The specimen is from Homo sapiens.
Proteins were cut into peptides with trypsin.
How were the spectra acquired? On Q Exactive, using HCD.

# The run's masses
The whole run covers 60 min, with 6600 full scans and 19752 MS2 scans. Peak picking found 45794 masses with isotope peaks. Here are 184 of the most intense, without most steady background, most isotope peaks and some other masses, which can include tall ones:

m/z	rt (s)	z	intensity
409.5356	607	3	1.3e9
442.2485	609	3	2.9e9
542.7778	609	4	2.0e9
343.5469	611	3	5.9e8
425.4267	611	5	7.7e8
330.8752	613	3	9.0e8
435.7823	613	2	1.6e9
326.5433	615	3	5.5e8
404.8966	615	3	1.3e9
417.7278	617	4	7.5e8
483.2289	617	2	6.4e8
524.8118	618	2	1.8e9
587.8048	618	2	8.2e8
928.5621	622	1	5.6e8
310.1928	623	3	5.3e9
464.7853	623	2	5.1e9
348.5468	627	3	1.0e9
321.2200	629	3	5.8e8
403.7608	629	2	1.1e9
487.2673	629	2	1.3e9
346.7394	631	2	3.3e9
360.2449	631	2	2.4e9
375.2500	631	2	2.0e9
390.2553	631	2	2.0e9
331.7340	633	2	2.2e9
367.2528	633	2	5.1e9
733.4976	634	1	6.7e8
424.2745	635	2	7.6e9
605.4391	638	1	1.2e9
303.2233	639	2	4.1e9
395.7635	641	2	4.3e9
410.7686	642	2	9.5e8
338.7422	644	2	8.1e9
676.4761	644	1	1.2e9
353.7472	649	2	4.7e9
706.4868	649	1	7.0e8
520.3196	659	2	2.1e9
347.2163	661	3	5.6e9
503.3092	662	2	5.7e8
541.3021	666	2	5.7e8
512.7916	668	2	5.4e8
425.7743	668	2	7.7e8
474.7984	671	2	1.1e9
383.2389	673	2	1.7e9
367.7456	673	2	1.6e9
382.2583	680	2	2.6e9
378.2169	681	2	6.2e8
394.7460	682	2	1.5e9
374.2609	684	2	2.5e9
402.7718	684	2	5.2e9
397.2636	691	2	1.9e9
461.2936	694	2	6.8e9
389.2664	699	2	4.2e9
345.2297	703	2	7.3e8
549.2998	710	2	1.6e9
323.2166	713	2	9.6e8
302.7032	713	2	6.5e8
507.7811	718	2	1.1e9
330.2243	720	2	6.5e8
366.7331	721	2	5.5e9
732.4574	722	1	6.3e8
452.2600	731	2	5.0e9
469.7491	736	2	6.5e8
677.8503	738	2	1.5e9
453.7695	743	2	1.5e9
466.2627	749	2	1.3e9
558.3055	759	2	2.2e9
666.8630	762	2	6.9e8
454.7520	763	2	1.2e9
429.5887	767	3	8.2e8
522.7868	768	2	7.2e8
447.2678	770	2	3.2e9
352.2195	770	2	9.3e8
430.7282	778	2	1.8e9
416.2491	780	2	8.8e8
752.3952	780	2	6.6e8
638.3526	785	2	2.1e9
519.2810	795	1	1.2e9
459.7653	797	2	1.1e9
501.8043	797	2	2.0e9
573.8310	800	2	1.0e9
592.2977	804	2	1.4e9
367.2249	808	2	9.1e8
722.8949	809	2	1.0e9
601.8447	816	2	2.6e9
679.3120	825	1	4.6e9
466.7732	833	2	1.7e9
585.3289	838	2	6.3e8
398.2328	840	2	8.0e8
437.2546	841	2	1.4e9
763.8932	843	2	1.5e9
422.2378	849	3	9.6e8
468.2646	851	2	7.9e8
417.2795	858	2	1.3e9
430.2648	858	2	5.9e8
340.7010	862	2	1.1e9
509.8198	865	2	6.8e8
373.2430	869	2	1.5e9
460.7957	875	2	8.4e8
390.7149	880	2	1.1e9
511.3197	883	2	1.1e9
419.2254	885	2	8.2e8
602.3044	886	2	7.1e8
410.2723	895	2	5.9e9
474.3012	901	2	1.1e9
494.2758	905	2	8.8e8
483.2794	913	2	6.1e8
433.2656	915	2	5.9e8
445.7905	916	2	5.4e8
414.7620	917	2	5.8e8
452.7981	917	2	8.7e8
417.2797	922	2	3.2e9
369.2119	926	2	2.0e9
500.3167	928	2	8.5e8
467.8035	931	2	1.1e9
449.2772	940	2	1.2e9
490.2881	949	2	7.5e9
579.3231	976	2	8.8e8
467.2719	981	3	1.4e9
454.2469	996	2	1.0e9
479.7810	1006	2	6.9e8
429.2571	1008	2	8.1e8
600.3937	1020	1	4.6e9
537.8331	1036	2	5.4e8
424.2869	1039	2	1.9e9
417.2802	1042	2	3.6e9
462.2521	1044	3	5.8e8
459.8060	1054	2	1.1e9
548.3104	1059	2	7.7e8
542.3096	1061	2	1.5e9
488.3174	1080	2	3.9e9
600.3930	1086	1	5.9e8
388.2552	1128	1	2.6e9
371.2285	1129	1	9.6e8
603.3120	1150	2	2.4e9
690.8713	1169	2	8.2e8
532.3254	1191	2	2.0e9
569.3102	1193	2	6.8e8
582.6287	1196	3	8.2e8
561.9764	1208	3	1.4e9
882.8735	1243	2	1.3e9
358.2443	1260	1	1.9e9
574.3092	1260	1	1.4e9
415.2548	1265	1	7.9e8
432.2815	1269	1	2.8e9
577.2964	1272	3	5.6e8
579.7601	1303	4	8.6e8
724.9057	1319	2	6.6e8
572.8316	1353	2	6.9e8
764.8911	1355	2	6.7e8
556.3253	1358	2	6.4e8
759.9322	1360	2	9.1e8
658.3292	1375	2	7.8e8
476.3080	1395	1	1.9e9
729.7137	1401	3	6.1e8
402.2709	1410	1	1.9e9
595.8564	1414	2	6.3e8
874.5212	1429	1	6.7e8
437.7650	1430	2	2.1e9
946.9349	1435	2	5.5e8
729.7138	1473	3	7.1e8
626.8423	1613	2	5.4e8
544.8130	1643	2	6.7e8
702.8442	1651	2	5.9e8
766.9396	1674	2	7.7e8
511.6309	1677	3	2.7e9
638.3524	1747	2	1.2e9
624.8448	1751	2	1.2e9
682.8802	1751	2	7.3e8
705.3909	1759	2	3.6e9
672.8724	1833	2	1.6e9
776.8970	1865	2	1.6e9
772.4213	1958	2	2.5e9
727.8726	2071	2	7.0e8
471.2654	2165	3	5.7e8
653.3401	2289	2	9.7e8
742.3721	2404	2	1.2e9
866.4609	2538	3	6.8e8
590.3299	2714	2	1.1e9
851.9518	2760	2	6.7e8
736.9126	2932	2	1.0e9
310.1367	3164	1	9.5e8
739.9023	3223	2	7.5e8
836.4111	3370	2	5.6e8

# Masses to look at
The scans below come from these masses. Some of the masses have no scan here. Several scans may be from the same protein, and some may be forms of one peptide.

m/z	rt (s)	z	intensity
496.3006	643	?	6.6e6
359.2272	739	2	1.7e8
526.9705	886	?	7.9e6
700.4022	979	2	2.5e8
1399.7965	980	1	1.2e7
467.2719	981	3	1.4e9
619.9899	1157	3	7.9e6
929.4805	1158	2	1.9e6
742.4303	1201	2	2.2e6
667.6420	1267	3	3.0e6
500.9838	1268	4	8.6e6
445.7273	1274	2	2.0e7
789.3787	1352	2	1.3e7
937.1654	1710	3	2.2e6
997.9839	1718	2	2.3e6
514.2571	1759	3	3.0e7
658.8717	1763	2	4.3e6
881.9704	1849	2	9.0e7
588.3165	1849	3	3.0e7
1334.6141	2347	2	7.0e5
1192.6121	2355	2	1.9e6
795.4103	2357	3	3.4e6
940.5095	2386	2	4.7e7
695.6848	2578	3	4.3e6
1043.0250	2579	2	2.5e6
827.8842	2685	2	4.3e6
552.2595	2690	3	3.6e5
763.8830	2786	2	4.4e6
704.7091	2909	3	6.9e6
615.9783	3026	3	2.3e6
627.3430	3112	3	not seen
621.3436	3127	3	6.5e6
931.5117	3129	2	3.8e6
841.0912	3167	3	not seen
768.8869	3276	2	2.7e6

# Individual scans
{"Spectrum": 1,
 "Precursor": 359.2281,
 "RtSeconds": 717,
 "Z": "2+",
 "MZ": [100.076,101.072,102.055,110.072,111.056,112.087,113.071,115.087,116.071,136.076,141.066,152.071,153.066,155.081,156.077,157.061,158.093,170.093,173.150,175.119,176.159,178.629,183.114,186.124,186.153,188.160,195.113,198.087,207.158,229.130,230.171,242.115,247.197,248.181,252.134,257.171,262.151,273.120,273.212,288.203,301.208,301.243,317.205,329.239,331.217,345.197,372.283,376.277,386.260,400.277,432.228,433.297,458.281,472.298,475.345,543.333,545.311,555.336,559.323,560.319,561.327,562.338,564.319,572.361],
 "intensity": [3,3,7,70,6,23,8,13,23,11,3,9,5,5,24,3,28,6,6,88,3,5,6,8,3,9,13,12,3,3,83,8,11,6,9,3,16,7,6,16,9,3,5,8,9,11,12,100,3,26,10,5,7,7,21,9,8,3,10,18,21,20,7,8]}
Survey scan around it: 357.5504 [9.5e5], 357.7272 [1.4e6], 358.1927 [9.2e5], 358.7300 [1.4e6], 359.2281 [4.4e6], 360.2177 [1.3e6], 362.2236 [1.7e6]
Possible peptides: not identified

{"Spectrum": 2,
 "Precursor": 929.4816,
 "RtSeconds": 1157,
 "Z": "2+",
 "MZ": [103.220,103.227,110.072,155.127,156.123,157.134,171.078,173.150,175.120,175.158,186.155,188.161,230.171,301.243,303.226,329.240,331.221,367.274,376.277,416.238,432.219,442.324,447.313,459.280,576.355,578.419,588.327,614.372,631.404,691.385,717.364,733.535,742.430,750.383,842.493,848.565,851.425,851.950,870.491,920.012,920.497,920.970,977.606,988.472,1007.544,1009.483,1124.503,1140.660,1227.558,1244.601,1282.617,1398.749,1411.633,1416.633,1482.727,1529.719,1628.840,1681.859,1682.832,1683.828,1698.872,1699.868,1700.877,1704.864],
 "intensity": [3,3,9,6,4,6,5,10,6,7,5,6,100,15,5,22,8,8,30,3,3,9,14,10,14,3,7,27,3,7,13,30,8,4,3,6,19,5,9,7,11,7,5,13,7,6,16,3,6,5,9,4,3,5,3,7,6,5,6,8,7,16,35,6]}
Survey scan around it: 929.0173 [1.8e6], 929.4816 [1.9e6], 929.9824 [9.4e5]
Possible peptides: {"[+229.1629]-VLGDQQHC[+57.0215]DEAK[+229.1629]": "very high"}
Source protein: Large ribosomal subunit protein uL1 (RPL10A, P62906)
Explained peaks: 110.072: imm(H) | 230.171: whole tag | 301.243: a1 | 329.240: b1 | 376.277: y1 | 442.324: b2 | 447.313: y2 | 576.355: y3 | 614.372: b4 | 691.385: y4 | 742.430: b5 | 842.493: a6 | 851.425: y5 | 870.491: b6 | 920.970: parent-NH3²⁺ | 988.472: y6 | 1007.544: b7 | 1227.558: y8-NH3 | 1244.601: y8 | 1282.617: b9 | 1411.633: b10 | 1416.633: y10 | 1529.719: y11

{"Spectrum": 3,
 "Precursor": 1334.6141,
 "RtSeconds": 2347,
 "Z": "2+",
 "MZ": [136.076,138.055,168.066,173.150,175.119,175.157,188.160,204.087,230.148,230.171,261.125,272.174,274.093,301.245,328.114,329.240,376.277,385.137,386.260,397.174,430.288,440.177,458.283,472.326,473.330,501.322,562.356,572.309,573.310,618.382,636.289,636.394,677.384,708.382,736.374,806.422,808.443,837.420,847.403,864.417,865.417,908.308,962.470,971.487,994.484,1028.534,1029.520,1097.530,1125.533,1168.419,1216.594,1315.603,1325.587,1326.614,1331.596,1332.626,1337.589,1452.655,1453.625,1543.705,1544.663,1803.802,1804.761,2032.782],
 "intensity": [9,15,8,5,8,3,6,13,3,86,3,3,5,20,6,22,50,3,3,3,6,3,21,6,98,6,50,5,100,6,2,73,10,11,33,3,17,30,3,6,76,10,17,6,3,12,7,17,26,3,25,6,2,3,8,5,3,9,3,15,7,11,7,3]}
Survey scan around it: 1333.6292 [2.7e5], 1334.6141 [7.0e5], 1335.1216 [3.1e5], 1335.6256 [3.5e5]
Possible peptides: {"[+229.1629]-VEDYEPYPDDGMGYGDYPK[+229.1629]": "very high"}
Source protein: NADH dehydrogenase [ubiquinone] 1 beta subcomplex subunit 8, mitochondrial (NDUFB8, O95169)
Explained peaks: 136.076: imm(Y) | 230.171: whole tag | 261.125: PY internal | 301.245: a1 | 328.114: PDD internal | 329.240: b1 | 376.277: y1 | 385.137: PDDG internal | 430.288: a2 | 458.283: b2 | 473.330: y2 | 573.310: b3 | 618.382: y3-H2O | 636.394: y3 | 708.382: a4 | 736.374: b4 | 808.443: y5 | 837.420: a5 | 847.403: b5-H2O | 865.417: b5 | 962.470: b6 | 1028.534: y7 | 1125.533: b7 | 1216.594: y9 | 1452.655: b10 | 1543.705: y12 | 1803.802: y14

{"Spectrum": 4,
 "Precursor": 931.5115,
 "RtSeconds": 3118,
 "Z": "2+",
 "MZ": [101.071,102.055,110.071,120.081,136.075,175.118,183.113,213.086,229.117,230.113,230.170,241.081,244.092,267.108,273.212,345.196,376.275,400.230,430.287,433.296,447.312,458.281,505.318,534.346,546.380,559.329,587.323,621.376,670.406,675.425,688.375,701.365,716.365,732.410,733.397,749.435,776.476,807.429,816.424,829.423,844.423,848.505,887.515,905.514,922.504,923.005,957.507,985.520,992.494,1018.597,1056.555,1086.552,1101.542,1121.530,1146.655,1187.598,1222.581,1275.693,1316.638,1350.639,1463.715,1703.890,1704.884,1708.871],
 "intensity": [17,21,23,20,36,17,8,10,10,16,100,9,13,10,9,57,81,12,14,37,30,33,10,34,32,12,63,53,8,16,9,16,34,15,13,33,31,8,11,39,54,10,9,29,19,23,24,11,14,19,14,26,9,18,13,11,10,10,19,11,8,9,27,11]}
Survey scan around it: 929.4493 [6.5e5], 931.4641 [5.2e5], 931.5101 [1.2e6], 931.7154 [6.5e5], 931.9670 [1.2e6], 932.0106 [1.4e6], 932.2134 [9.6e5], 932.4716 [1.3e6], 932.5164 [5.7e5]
Possible peptides: {"[+229.1629]-DLEEQIETELGK[+229.1629]": "very high"}
Source protein: Coiled-coil domain-containing protein 22 (CCDC22, O60826)
Explained peaks: 101.071: imm(Q) | 102.055: imm(E) | 230.170: whole tag | 345.196: b1 | 376.275: y1 | 430.287: a2 | 433.296: y2 | 458.281: b2 | 546.380: y3 | 559.329: a3 | 587.323: b3 | 675.425: y4 | 688.375: a4 | 716.365: b4 | 776.476: y5 | 816.424: a5 | 844.423: b5 | 905.514: y6 | 922.504: parent-H2O²⁺ | 923.005: parent-NH3²⁺ | 957.507: b6 | 1018.597: y7 | 1086.552: b7 | 1146.655: y8 | 1187.598: b8 | 1275.693: y9 | 1316.638: b9

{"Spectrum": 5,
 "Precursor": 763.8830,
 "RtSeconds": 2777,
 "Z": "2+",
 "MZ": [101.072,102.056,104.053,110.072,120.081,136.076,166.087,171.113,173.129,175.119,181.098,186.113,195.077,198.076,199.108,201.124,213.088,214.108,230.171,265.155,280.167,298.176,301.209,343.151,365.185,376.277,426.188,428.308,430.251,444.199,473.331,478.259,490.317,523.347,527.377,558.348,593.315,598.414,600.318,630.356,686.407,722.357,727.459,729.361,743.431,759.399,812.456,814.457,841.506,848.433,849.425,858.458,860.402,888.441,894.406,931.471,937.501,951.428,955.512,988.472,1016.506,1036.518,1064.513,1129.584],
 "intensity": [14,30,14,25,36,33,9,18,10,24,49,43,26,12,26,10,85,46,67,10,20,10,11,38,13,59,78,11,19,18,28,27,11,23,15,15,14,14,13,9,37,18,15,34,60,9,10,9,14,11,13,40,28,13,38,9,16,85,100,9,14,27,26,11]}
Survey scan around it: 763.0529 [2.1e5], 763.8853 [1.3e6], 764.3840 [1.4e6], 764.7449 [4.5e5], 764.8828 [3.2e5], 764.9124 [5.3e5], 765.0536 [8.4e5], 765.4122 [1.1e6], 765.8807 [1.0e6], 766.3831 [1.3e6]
Possible peptides: {"[+229.1629]-AEYEGDGIPTVF": "very high"}
Source protein: Bifunctional phosphoribosylaminoimidazole carboxylase/phosphoribosylaminoimidazole succinocarboxamide synthetase (PAICS, P22234)
Explained peaks: 102.056: imm(E) | 120.081: imm(F) | 136.076: imm(Y) | 166.087: y1 | 230.171: whole tag | 265.155: y2 | 301.209: b1 | 430.251: b2 | 593.315: b3 | 722.357: b4 | 894.406: b6 | 951.428: b7 | 1036.518: a8 | 1064.513: b8

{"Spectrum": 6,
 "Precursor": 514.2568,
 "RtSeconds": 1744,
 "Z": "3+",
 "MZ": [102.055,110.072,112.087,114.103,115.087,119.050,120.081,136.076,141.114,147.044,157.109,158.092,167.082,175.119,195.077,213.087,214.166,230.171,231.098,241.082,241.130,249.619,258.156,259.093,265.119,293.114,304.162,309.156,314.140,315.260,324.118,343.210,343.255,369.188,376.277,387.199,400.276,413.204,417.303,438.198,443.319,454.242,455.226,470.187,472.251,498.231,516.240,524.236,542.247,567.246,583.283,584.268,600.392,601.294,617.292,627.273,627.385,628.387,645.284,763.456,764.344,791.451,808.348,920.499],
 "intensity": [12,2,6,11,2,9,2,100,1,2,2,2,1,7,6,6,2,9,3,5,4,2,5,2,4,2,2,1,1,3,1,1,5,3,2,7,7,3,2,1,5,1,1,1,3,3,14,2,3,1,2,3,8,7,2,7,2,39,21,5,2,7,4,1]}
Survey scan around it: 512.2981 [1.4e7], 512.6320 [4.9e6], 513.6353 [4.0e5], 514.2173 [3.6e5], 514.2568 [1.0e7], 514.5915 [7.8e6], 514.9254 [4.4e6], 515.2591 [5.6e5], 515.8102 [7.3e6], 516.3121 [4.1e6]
Possible peptides: {"[+229.1629]-EEEVITC[+57.0215]FER": "very low"}
Source protein: Tetratricopeptide repeat protein 7A (TTC7A, Q9ULT0), if the peptide is right
Explained peaks: 102.055: imm(E) | 112.087: imm(R-NH3) | 120.081: imm(F) | 157.109: y1-H2O | 158.092: y1-NH3 | 175.119: y1 | 230.171: whole tag | 304.162: y2 | 413.204: y6²⁺ | 617.292: b3

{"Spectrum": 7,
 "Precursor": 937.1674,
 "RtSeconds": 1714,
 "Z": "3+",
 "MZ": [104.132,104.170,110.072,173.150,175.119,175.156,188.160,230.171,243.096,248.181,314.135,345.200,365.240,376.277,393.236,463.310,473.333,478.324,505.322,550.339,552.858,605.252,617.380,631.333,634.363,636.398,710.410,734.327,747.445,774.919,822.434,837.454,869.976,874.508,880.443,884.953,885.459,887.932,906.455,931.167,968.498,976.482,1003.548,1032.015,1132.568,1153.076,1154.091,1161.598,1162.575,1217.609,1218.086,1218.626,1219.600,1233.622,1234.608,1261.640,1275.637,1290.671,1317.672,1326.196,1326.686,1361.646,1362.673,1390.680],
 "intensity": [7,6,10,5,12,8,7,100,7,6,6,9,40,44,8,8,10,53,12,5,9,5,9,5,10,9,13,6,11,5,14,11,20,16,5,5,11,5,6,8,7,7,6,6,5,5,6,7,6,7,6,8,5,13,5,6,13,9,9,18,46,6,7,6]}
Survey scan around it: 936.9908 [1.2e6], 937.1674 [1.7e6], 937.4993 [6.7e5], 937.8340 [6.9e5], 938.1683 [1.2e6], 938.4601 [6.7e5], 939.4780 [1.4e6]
Possible peptides: {"[+229.1629]-DK[+229.1629]GDEEEEGEEK[+229.1629]LEEK[+229.1629]": "very high"}
Source protein: Calnexin (CANX, P27824)
Explained peaks: 230.171: whole tag | 345.200: b1 | 376.277: y1 | 505.322: y2 | 552.858: y5²⁺ | 617.380: y6²⁺ | 634.363: y3 | 710.410: y8²⁺ | 747.445: y4 | 822.434: y15³⁺ | 874.508: b4 | 931.167: parent-H2O³⁺ | 968.498: y12²⁺ | 1003.548: b5 | 1032.015: b12²⁺ | 1153.076: b14²⁺ | 1217.609: b15²⁺ | 1261.640: b7 | 1390.680: b8

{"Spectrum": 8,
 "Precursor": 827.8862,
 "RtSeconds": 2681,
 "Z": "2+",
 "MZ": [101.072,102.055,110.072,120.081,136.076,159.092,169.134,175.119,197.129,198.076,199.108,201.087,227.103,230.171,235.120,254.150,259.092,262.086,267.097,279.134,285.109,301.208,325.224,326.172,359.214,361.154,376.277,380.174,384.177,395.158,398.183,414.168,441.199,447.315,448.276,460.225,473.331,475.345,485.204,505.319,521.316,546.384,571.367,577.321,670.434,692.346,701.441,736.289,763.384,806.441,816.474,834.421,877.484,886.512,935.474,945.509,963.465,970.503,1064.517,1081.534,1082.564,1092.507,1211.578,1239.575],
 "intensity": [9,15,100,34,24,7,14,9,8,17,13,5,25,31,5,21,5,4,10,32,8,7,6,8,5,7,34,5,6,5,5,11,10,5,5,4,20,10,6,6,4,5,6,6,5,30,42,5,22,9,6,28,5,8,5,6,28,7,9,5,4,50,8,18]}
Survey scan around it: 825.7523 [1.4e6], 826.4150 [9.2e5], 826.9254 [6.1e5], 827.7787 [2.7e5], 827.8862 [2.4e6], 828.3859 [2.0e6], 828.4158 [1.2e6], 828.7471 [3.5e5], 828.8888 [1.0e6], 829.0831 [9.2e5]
Possible peptides: {"[+229.1629]-AFEDAAEEFHPY": "very high"}
Source protein: Calsequestrin-1 (CASQ1, P31415)
Explained peaks: 102.055: imm(E) | 110.072: imm(H) | 120.081: imm(F) | 136.076: imm(Y) | 201.087: AE internal | 230.171: whole tag | 235.120: HP internal | 259.092: EE internal | 279.134: y2 | 301.208: b1 | 398.183: y3-H2O | 448.276: b2 | 577.321: b3 | 692.346: b4 | 763.384: b5 | 834.421: b6 | 935.474: a7 | 963.465: b7 | 1064.517: a8 | 1092.507: b8 | 1211.578: a9 | 1239.575: b9

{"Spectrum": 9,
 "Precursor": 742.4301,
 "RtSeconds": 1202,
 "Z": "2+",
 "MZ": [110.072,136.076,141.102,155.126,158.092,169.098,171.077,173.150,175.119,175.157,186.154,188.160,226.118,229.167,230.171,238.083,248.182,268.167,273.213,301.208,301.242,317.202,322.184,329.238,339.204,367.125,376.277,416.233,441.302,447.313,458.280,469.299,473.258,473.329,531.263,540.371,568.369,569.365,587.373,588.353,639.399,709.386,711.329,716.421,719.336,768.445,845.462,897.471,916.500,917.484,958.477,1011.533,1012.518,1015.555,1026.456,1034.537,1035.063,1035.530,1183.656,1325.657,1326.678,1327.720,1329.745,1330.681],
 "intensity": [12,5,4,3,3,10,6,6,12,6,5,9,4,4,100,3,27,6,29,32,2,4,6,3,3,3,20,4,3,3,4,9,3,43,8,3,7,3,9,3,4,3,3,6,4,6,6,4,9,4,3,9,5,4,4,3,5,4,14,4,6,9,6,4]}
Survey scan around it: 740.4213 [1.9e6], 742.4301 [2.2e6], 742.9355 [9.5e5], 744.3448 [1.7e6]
Possible peptides: {"[+229.1629]-APAVAEENPK[+229.1629]": "very high"}
Source protein: Insulin-like growth factor-binding protein 6 (IGFBP6, P24592)
Explained peaks: 230.171: whole tag | 268.167: PAV internal | 273.213: a1 | 301.208: b1 | 339.204: PAVA internal | 376.277: y1 | 441.302: a3 | 469.299: b3 | 473.329: y2 | 540.371: a4 | 568.369: b4 | 569.365: y3-H2O | 587.373: y3 | 639.399: b5 | 716.421: y4 | 768.445: b6 | 845.462: y5 | 916.500: y6 | 1011.533: b8 | 1015.555: y7 | 1183.656: y9

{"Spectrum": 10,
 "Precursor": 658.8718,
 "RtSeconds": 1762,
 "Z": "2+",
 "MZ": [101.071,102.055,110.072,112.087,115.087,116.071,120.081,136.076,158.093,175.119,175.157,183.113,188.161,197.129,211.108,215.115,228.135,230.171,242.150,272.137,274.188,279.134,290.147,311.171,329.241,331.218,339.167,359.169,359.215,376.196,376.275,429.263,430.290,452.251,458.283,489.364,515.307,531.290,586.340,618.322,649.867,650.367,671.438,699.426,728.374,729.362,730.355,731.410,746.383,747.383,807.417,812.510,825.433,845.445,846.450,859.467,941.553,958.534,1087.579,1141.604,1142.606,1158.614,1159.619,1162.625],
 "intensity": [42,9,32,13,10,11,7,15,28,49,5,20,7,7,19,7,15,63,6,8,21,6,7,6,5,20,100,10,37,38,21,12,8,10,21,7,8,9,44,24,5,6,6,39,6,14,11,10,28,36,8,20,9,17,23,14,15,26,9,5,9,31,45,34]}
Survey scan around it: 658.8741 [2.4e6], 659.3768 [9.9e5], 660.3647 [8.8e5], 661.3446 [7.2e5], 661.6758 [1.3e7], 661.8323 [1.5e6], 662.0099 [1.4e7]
Possible peptides: {"[+229.1629]-ENLLLNSER": "high"}
Source protein: Carbohydrate sulfotransferase 9 (CHST9, Q7L1S5)
Explained peaks: 102.055: imm(E) | 112.087: imm(R-NH3) | 158.093: y1-NH3 | 175.119: y1 | 230.171: whole tag | 331.218: a1 | 359.215: b1 | 586.340: b3 | 618.322: y5 | 649.867: parent-H2O²⁺ | 650.367: parent-H2O²⁺+i | 699.426: b4 | 731.410: y6 | 812.510: b5 | 958.534: y8

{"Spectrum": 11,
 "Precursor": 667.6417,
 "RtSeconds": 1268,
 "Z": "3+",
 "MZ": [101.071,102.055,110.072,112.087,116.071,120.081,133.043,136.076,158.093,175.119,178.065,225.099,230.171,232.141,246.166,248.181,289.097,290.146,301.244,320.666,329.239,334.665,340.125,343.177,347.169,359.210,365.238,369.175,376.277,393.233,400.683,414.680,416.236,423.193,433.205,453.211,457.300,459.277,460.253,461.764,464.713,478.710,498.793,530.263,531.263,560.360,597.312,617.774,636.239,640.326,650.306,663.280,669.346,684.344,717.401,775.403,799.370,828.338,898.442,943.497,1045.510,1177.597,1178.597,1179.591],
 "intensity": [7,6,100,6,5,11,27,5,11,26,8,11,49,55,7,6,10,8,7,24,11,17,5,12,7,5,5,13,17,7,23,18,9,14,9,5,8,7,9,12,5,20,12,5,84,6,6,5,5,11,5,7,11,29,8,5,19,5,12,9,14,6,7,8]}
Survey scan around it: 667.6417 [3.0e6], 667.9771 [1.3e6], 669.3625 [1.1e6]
Possible peptides: {"[+229.1629]-GEDHC[+57.0215]QFVDSHLDGR": "very high"}
Source protein: Fibronectin type III domain-containing protein 1 (FNDC1, Q4ZHG4)
Explained peaks: 101.071: imm(Q) | 102.055: imm(E) | 110.072: imm(H) | 112.087: imm(R-NH3) | 120.081: imm(F) | 133.043: imm(C(cam)) | 158.093: y1-NH3 | 175.119: y1 | 225.099: SH internal | 230.171: whole tag | 232.141: y2 | 289.097: C[+57.0215]Q internal | 334.665: b4²⁺ | 340.125: DSH internal | 347.169: y3 | 414.680: b5²⁺ | 416.236: b2 | 453.211: DSHL internal | 460.253: y4 | 478.710: b6²⁺ | 531.263: b3 | 597.312: y5 | 650.306: b4-H2O | 684.344: y6 | 799.370: y7 | 898.442: y8 | 1045.510: y9

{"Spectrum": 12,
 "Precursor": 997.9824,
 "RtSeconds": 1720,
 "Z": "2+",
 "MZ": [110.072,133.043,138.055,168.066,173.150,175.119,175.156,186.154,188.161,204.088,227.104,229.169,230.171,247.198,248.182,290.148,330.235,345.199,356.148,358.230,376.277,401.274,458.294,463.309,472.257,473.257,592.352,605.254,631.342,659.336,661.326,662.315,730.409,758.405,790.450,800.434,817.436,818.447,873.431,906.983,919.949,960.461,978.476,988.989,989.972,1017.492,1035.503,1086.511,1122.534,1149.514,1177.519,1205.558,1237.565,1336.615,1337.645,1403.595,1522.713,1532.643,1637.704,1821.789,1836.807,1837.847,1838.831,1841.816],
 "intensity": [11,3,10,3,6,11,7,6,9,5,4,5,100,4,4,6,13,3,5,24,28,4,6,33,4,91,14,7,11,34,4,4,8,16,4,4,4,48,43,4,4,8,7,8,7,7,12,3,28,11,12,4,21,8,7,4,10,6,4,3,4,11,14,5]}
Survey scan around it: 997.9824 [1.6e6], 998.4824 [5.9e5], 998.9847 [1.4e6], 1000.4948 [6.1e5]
Possible peptides: {"[+229.1629]-QDWVDSGC[+57.0215]PEESK[+229.1629]": "very high"}
Source protein: Plexin domain-containing protein 2 (PLXDC2, Q6UX71)
Explained peaks: 133.043: imm(C(cam)) | 227.104: PE internal | 230.171: whole tag | 330.235: a1 | 356.148: PEE internal | 358.230: b1 | 376.277: y1 | 463.309: y2 | 473.257: b2 | 592.352: y3 | 631.342: a3 | 659.336: b3 | 730.409: a4 | 758.405: b4 | 800.434: y5-H2O | 818.447: y5 | 873.431: b5 | 960.461: b6 | 978.476: y6 | 1017.492: b7 | 1035.503: y7 | 1122.534: y8 | 1177.519: b8 | 1237.565: y9 | 1336.615: y10 | 1522.713: y11 | 1532.643: b11

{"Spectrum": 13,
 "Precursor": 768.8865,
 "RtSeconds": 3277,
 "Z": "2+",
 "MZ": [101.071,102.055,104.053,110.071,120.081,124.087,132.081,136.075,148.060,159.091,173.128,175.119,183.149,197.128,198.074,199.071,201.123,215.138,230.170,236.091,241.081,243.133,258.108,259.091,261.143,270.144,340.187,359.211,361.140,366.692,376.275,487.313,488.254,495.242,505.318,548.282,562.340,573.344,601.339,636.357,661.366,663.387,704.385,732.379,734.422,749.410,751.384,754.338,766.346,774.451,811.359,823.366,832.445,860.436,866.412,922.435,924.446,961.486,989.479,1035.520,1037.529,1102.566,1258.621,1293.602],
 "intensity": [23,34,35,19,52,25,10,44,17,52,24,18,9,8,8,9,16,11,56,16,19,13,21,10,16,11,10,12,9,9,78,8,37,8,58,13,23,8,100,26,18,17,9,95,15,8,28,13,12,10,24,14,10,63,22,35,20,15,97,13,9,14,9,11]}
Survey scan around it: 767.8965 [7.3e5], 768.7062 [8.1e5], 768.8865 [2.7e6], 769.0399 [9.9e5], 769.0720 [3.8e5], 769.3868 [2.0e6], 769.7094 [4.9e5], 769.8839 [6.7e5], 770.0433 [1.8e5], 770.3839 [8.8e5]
Possible peptides: {"[+229.1629]-EELMQELSSLE": "very high"}
Source protein: Lys-63-specific deubiquitinase BRCC36 (BRCC3, P46736)
Explained peaks: 101.071: imm(Q) | 102.055: imm(E) | 104.053: imm(M) | 148.060: y1 | 230.170: whole tag | 243.133: y2-H2O | 261.143: y2 | 359.211: b1 | 488.254: b2 | 573.344: a3 | 601.339: b3 | 704.385: a4 | 732.379: b4 | 832.445: a5 | 860.436: b5 | 961.486: a6 | 989.479: b6 | 1102.566: b7 | 1258.621: b9-H2O

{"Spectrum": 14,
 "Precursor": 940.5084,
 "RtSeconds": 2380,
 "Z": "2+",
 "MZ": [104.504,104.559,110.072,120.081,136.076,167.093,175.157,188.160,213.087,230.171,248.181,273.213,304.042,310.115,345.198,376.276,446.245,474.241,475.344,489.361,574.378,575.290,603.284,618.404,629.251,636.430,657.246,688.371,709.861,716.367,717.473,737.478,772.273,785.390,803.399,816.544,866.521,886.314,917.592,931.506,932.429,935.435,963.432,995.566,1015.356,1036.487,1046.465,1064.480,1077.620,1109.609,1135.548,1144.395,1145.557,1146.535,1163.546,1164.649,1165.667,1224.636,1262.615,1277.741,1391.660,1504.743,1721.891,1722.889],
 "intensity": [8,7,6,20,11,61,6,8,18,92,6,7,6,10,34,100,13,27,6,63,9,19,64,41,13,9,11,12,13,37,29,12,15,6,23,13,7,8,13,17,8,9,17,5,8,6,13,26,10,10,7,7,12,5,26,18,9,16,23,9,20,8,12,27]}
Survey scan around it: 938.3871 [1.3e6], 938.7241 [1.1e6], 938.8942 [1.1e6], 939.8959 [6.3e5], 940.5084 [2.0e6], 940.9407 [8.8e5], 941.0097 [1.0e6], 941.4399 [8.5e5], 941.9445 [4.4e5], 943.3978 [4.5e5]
Possible peptides: {"[+229.1629]-DEELSC[+57.0215]TVVELK[+229.1629]": "very high"}
Source protein: Alpha-1-antichymotrypsin (SERPINA3, P01011)
Explained peaks: 230.171: whole tag | 345.198: b1 | 376.276: y1 | 446.245: a2 | 474.241: b2 | 489.361: y2 | 575.290: a3 | 603.284: b3 | 618.404: y3 | 688.371: a4 | 716.367: b4 | 717.473: y4 | 785.390: b5-H2O | 803.399: b5 | 816.544: y5 | 917.592: y6 | 931.506: parent-H2O²⁺ | 935.435: a6 | 963.432: b6 | 1036.487: a7 | 1046.465: b7-H2O | 1064.480: b7 | 1077.620: y7 | 1135.548: a8 | 1163.546: b8 | 1164.649: y8 | 1262.615: b9 | 1277.741: y9 | 1391.660: b10 | 1504.743: b11

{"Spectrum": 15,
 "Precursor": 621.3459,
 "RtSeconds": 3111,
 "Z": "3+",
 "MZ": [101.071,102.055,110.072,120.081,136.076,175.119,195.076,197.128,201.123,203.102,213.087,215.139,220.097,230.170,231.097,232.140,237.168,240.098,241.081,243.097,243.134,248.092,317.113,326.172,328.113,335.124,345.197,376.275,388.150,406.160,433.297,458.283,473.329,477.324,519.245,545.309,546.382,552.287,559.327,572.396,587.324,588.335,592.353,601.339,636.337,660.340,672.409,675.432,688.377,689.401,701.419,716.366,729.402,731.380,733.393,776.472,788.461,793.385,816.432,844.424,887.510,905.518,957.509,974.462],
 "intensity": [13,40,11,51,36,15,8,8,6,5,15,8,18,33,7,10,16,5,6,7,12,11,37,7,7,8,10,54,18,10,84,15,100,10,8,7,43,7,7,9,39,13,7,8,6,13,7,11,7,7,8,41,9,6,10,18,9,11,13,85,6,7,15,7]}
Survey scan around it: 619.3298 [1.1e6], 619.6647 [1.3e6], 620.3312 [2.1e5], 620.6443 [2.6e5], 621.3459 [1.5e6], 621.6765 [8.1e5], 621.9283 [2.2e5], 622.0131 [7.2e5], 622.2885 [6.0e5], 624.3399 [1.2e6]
The same neutral mass as scan 4, at another charge and at about the same time. The peaks in common include that scan's b4, b5, b6, y1, y2, y3, y5 and y6.
Possible peptides: {"[+229.1629]-DLEEQIETELGK[+229.1629]": "very high"}
Source protein: Coiled-coil domain-containing protein 22 (CCDC22, O60826)
Explained peaks: 101.071: imm(Q) | 102.055: imm(E) | 230.170: whole tag | 345.197: b1 | 376.275: y1 | 433.297: y2 | 458.283: b2 | 546.382: y3 | 559.327: a3 | 587.324: b3 | 716.366: b4 | 776.472: y5 | 816.432: a5 | 844.424: b5 | 887.510: y6-H2O | 905.518: y6 | 957.509: b6

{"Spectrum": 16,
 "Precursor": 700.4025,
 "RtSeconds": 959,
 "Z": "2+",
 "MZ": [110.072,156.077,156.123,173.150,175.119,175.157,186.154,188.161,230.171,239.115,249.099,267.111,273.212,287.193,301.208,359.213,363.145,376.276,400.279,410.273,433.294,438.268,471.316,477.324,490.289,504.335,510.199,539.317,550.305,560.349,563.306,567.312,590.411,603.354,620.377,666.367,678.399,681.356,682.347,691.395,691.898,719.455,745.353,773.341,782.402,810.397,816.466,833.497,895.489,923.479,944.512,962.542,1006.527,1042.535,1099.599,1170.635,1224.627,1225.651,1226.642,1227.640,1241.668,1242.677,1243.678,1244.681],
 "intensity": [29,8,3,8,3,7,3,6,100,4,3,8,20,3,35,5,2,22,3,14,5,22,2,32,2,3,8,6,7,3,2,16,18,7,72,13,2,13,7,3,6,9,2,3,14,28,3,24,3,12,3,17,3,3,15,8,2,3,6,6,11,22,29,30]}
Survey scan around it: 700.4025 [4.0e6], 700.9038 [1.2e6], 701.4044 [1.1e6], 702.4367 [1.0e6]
Possible peptides: {"[+229.1629]-AHENEITK[+229.1629]": "very high"}
Source protein: Decorin (DCN, P07585)
Explained peaks: 110.072: imm(H) | 230.171: whole tag | 239.115: HE-CO internal | 249.099: HE-H2O internal | 267.111: HE internal | 273.212: a1 | 301.208: b1 | 376.276: y1 | 410.273: a2 | 438.268: b2 | 477.324: y2 | 510.199: HENE internal | 539.317: a3 | 550.305: y7²⁺ | 567.312: b3 | 590.411: y3 | 681.356: b4 | 691.395: parent-H2O²⁺ | 691.898: parent-NH3²⁺ | 719.455: y4 | 782.402: a5 | 810.397: b5 | 816.466: y5-NH3 | 833.497: y5 | 895.489: a6 | 923.479: b6 | 962.542: y6 | 1006.527: b7-H2O | 1099.599: y7

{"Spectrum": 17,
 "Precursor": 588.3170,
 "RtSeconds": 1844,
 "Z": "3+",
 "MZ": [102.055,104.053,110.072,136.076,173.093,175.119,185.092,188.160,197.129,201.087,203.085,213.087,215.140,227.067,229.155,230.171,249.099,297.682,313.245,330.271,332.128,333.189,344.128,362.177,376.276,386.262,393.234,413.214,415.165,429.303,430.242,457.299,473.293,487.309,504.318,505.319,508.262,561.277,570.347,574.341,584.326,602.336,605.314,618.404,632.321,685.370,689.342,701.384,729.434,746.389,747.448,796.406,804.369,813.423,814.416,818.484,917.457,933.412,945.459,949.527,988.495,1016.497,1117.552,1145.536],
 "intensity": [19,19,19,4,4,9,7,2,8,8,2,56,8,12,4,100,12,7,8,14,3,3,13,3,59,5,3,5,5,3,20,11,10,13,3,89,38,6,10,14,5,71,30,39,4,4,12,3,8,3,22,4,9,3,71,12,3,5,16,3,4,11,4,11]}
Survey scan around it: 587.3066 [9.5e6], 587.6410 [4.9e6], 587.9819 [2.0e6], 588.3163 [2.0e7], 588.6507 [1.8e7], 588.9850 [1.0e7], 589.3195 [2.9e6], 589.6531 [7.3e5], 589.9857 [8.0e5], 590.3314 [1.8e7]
Possible peptides: {"[+42.0106]-SDK[+229.1629]PDMAEIEK[+229.1629]": "very high"}
Source protein: Thymosin beta-4 (TMSB4X, P62328)
Explained peaks: 102.055: a1 | 104.053: imm(M) | 173.093: AE-CO internal | 185.092: PD-CO internal | 201.087: AE internal | 203.085: MA internal | 213.087: PD internal | 227.067: b2-H2O | 230.171: whole tag | 332.128: MAE internal | 344.128: PDM internal | 376.276: y1 | 415.165: PDMA internal | 473.293: DK[+229.1629] internal | 487.309: y2-H2O | 505.319: y2 | 570.347: DK[+229.1629]P internal | 574.341: a3 | 584.326: b3-H2O | 602.336: b3 | 618.404: y3 | 685.370: DK[+229.1629]PD internal | 701.384: K[+229.1629]PDM internal | 729.434: y4-H2O | 747.448: y4 | 796.406: b5-H2O | 814.416: b5 | 818.484: y5 | 917.457: a6 | 945.459: b6 | 949.527: y6 | 988.495: a7 | 1016.497: b7 | 1145.536: b8

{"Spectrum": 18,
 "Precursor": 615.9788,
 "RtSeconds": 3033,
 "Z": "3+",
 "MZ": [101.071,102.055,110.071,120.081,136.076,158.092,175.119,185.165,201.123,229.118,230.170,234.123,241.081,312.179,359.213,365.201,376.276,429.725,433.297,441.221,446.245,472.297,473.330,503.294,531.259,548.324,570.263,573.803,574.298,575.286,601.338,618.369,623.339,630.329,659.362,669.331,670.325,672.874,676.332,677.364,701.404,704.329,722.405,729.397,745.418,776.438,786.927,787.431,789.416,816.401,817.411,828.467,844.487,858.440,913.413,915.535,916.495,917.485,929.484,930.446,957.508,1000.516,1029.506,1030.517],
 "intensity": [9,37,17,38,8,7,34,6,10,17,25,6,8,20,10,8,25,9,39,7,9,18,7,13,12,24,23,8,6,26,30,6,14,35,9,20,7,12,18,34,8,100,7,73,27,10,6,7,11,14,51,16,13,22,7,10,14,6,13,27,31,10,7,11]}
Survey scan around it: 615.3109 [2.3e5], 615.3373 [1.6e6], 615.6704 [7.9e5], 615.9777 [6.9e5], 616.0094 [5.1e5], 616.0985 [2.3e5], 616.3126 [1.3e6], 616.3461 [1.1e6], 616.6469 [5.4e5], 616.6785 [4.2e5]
Possible peptides: {"[+229.1629]-SEEEIVNFVEEHR": "very high"}
Source protein: Calsequestrin-1 (CASQ1, P31415)
Explained peaks: 102.055: imm(E) | 110.071: imm(H) | 120.081: imm(F) | 158.092: y1-NH3 | 175.119: y1 | 230.170: whole tag | 312.179: y2 | 441.221: y3 | 446.245: b2 | 570.263: y4 | 575.286: b3 | 669.331: y5 | 676.332: a4 | 704.329: b4 | 789.416: a5 | 816.401: y6 | 817.411: b5 | 913.413: y7-NH3 | 916.495: b6 | 930.446: y7 | 1029.506: y8 | 1030.517: b7

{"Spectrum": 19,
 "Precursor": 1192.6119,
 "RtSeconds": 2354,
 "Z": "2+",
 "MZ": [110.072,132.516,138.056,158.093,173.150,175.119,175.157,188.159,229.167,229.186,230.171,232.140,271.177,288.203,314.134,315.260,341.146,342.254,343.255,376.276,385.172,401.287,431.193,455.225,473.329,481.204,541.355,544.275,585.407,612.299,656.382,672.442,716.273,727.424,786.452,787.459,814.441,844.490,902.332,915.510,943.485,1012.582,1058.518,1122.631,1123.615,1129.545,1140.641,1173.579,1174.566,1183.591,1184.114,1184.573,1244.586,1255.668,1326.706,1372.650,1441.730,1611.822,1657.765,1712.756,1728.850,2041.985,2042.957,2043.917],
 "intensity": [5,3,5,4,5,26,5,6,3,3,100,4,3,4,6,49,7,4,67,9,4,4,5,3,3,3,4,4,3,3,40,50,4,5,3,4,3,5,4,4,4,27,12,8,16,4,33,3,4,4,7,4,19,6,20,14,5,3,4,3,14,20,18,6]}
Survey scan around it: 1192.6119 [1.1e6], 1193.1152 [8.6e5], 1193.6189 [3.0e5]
Possible peptides: {"[+229.1629]-LPTDASEDADQPAGDSAILLR": "very high"}
Source protein: Coiled-coil domain-containing protein 22 (CCDC22, O60826)
Explained peaks: 158.093: y1-NH3 | 175.119: y1 | 230.171: whole tag | 271.177: y2-NH3 | 288.203: y2 | 314.134: PTD internal | 315.260: a1 | 341.146: DQP internal | 343.255: b1 | 385.172: PTDA internal | 401.287: y3 | 541.355: b3 | 585.407: y5 | 656.382: b4 | 672.442: y6 | 727.424: b5 | 786.452: a6 | 787.459: y7 | 814.441: b6 | 844.490: y8 | 943.485: b7 | 1012.582: y10 | 1058.518: b8 | 1122.631: y11-H2O | 1123.615: y11-NH3 | 1129.545: b9 | 1140.641: y11 | 1183.591: parent-H2O²⁺ | 1184.114: parent-NH3²⁺ | 1244.586: b10 | 1255.668: y12 | 1326.706: y13 | 1372.650: b11 | 1441.730: y14 | 1728.850: y17 | 2041.985: y20

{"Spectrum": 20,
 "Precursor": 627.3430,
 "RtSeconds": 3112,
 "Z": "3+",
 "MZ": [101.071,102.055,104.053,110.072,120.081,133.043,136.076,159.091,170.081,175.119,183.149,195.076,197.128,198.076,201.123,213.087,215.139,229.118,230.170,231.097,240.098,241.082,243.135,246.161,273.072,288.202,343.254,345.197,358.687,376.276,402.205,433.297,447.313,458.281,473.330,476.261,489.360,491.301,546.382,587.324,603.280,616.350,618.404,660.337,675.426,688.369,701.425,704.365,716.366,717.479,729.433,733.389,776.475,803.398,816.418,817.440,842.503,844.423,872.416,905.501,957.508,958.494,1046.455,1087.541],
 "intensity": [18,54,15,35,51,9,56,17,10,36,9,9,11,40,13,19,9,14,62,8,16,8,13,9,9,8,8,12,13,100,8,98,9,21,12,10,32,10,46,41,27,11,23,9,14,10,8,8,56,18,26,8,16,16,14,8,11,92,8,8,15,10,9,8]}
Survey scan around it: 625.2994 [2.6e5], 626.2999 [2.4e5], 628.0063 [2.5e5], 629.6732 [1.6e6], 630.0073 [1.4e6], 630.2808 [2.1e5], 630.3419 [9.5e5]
Same neutral mass as scan 14, in a different charge state, but 12 min later. The peaks in common include scan 14's b1, b3, b4, b5, y1, y2 and y3.
Possible peptides: {"[+229.1629]-DEELSC[+57.0215]TVVELK[+229.1629]": "very high"}
Source protein: Alpha-1-antichymotrypsin (SERPINA3, P01011)
Explained peaks: 102.055: imm(E) | 133.043: imm(C(cam)) | 230.170: whole tag | 345.197: b1 | 376.276: y1 | 489.360: y2 | 603.280: b3 | 618.404: y3 | 688.369: a4 | 716.366: b4 | 803.398: b5

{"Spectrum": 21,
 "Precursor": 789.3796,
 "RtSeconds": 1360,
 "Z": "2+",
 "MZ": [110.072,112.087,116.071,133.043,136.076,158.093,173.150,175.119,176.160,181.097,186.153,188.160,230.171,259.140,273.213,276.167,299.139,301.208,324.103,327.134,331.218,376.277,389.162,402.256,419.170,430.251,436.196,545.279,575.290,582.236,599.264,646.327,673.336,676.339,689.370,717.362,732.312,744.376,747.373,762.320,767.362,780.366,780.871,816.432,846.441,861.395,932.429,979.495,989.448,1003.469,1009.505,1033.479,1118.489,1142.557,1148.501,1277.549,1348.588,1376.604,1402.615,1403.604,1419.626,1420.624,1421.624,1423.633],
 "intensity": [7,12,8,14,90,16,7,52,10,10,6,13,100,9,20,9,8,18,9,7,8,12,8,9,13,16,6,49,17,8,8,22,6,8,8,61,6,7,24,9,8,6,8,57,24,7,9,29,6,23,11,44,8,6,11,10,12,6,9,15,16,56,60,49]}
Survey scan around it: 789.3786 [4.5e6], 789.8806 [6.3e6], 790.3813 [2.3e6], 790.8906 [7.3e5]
Possible peptides: {"[+229.1629]-TEDTAVYYC[+57.0215]AR": "very high"}
Source protein: Immunoglobulin heavy variable 3-72 (IGHV3-72, A0A0B4J1Y9)
Explained peaks: 112.087: imm(R-NH3) | 133.043: imm(C(cam)) | 136.076: imm(Y) | 158.093: y1-NH3 | 175.119: y1 | 230.171: whole tag | 331.218: b1 | 389.162: y3-NH3 | 575.290: b3 | 676.339: b4 | 732.312: y5 | 747.373: b5 | 780.366: parent-H2O²⁺ | 780.871: parent-NH3²⁺ | 846.441: b6 | 1003.469: y8 | 1009.505: b7 | 1118.489: y9
Probable second peptide in the scan: [+229.1629]-AEDTGIYYC[+57.0215]TR, 2+, precursor 789.38. Ions: 276.167: y2 | 430.251: b2 | 436.196: y3 | 545.279: b3 | 599.264: y4 | 646.327: b4 | 762.320: y5 | 816.432: b6 | 932.429: y7 | 979.495: b7 | 1033.479: y8 | 1142.557: b8 | 1148.501: y9 | 1277.549: y10

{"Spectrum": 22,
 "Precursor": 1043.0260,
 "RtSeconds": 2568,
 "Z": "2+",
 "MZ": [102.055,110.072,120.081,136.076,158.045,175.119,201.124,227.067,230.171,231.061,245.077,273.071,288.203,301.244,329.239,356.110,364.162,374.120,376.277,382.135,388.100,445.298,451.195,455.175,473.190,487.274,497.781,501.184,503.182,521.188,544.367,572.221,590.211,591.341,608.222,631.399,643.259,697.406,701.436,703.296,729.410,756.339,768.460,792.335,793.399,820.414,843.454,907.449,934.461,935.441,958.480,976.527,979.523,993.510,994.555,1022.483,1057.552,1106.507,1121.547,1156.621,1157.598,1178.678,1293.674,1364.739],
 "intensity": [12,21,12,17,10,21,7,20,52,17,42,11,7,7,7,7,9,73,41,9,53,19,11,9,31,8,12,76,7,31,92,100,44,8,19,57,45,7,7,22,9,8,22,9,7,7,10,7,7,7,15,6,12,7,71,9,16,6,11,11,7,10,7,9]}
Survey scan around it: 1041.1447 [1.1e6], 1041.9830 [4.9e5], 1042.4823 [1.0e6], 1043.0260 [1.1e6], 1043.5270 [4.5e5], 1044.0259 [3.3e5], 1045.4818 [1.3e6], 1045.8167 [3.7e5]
Possible peptides: {"[+42.0106]-SDEFSLADALPEHSPAK[+229.1629]": "very high"}
Source protein: MAPK-interacting and spindle-stabilizing protein-like (MAPK1IP1L, Q8NDC0)
Explained peaks: 102.055: a1 | 110.072: imm(H) | 120.081: imm(F) | 201.124: SL internal | 227.067: b2-H2O | 230.171: whole tag | 245.077: b2 | 356.110: b3-H2O | 364.162: PEH internal | 374.120: b3 | 376.277: y1 | 451.195: PEHS internal | 503.182: b4-H2O | 521.188: b4 | 544.367: y3 | 590.211: b5-H2O | 608.222: b5 | 631.399: y4 | 703.296: b6-H2O | 768.460: y5 | 792.335: b7 | 994.555: y7 | 1178.678: y9 | 1364.739: y11

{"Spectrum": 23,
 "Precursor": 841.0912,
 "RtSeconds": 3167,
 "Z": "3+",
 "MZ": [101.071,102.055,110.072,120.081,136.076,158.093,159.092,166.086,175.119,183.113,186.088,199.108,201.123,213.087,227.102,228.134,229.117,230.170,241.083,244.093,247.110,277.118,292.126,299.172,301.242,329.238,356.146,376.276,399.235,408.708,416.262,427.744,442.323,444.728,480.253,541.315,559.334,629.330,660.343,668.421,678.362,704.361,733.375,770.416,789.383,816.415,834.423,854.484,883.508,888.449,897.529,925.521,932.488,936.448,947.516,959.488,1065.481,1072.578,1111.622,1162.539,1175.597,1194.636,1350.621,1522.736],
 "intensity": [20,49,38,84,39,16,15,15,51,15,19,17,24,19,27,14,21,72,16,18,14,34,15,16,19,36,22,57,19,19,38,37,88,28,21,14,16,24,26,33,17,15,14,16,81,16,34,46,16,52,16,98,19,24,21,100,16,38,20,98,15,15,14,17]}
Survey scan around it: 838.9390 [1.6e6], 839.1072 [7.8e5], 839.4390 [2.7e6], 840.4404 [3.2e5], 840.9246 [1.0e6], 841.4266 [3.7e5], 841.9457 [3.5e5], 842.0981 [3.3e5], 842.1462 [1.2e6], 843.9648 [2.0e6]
Possible peptides: {"[+229.1629]-VIPEEGAISSFPEEEFDLAGR": "very high"}
Source protein: Fibronectin type III domain-containing protein 1 (FNDC1, Q4ZHG4)
Explained peaks: 102.055: imm(E) | 120.081: imm(F) | 158.093: y1-NH3 | 175.119: y1 | 183.113: IS-H2O internal | 199.108: PE-CO internal | 201.123: IS internal | 227.102: PE internal | 229.117: DL internal | 230.170: whole tag | 277.118: EF internal | 301.242: a1 | 329.238: b1 | 356.146: PEE internal | 399.235: y4-NH3 | 416.262: y4 | 442.323: b2 | 660.343: y6-H2O | 668.421: b4 | 678.362: y6 | 789.383: y7-H2O | 854.484: b6 | 897.529: a7 | 925.521: b7 | 936.448: y8 | 1065.481: y9 | 1162.539: y10

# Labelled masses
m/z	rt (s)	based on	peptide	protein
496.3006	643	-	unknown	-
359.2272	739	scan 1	unknown	-
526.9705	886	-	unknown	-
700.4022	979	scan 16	[+229.1629]-AHENEITK[+229.1629]	DCN
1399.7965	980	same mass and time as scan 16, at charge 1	[+229.1629]-AHENEITK[+229.1629]	DCN
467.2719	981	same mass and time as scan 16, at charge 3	[+229.1629]-AHENEITK[+229.1629]	DCN
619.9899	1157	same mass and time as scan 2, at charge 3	[+229.1629]-VLGDQQHC[+57.0215]DEAK[+229.1629]	RPL10A
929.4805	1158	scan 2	[+229.1629]-VLGDQQHC[+57.0215]DEAK[+229.1629]	RPL10A
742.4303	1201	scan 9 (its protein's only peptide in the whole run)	[+229.1629]-APAVAEENPK[+229.1629]	IGFBP6 (rests on one peptide)
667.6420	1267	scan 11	[+229.1629]-GEDHC[+57.0215]QFVDSHLDGR	FNDC1
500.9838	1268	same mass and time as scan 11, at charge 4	[+229.1629]-GEDHC[+57.0215]QFVDSHLDGR	FNDC1
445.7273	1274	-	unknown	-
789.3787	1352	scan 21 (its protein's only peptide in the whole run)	[+229.1629]-TEDTAVYYC[+57.0215]AR	IGHV3-72 (rests on one peptide)
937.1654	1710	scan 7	[+229.1629]-DK[+229.1629]GDEEEEGEEK[+229.1629]LEEK[+229.1629]	CANX
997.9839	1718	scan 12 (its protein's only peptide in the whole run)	[+229.1629]-QDWVDSGC[+57.0215]PEESK[+229.1629]	PLXDC2 (rests on one peptide)
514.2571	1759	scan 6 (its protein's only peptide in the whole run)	[+229.1629]-EEEVITC[+57.0215]FER (only a guess)	TTC7A, if the peptide is right (rests on one peptide)
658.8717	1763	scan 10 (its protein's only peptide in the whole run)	[+229.1629]-ENLLLNSER	CHST9 (rests on one peptide)
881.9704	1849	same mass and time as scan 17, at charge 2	[+42.0106]-SDK[+229.1629]PDMAEIEK[+229.1629]	TMSB4X
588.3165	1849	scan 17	[+42.0106]-SDK[+229.1629]PDMAEIEK[+229.1629]	TMSB4X
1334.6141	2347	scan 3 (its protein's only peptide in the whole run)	[+229.1629]-VEDYEPYPDDGMGYGDYPK[+229.1629]	NDUFB8 (rests on one peptide)
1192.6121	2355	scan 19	[+229.1629]-LPTDASEDADQPAGDSAILLR	CCDC22
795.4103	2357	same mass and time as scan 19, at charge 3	[+229.1629]-LPTDASEDADQPAGDSAILLR	CCDC22
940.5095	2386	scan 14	[+229.1629]-DEELSC[+57.0215]TVVELK[+229.1629]	SERPINA3
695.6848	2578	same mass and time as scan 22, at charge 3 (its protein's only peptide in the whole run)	[+42.0106]-SDEFSLADALPEHSPAK[+229.1629]	MAPK1IP1L (rests on one peptide)
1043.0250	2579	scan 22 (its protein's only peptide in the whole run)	[+42.0106]-SDEFSLADALPEHSPAK[+229.1629]	MAPK1IP1L (rests on one peptide)
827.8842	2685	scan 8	[+229.1629]-AFEDAAEEFHPY	CASQ1
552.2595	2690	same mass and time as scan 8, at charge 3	[+229.1629]-AFEDAAEEFHPY	CASQ1
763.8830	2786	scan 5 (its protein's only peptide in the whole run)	[+229.1629]-AEYEGDGIPTVF	PAICS (rests on one peptide)
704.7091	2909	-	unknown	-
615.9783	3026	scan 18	[+229.1629]-SEEEIVNFVEEHR	CASQ1
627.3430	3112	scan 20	[+229.1629]-DEELSC[+57.0215]TVVELK[+229.1629]	SERPINA3
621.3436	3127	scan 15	[+229.1629]-DLEEQIETELGK[+229.1629]	CCDC22
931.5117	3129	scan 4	[+229.1629]-DLEEQIETELGK[+229.1629]	CCDC22
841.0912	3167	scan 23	[+229.1629]-VIPEEGAISSFPEEEFDLAGR	FNDC1
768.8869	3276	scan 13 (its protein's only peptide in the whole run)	[+229.1629]-EELMQELSSLE	BRCC3 (rests on one peptide)

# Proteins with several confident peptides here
- Scans 4, 15 and 19: 2 peptides of Coiled-coil domain-containing protein 22 (CCDC22, O60826). These scans cover residues 108-128 and 586-597 of its 627 residues.
- Scans 8 and 18: 2 peptides of Calsequestrin-1 (CASQ1, P31415). These scans cover residues 196-207 and 248-260 of its 396 residues.
- Scans 11 and 23: 2 peptides of Fibronectin type III domain-containing protein 1 (FNDC1, Q4ZHG4). These scans cover residues 1587-1607 and 1828-1842 of its 1894 residues.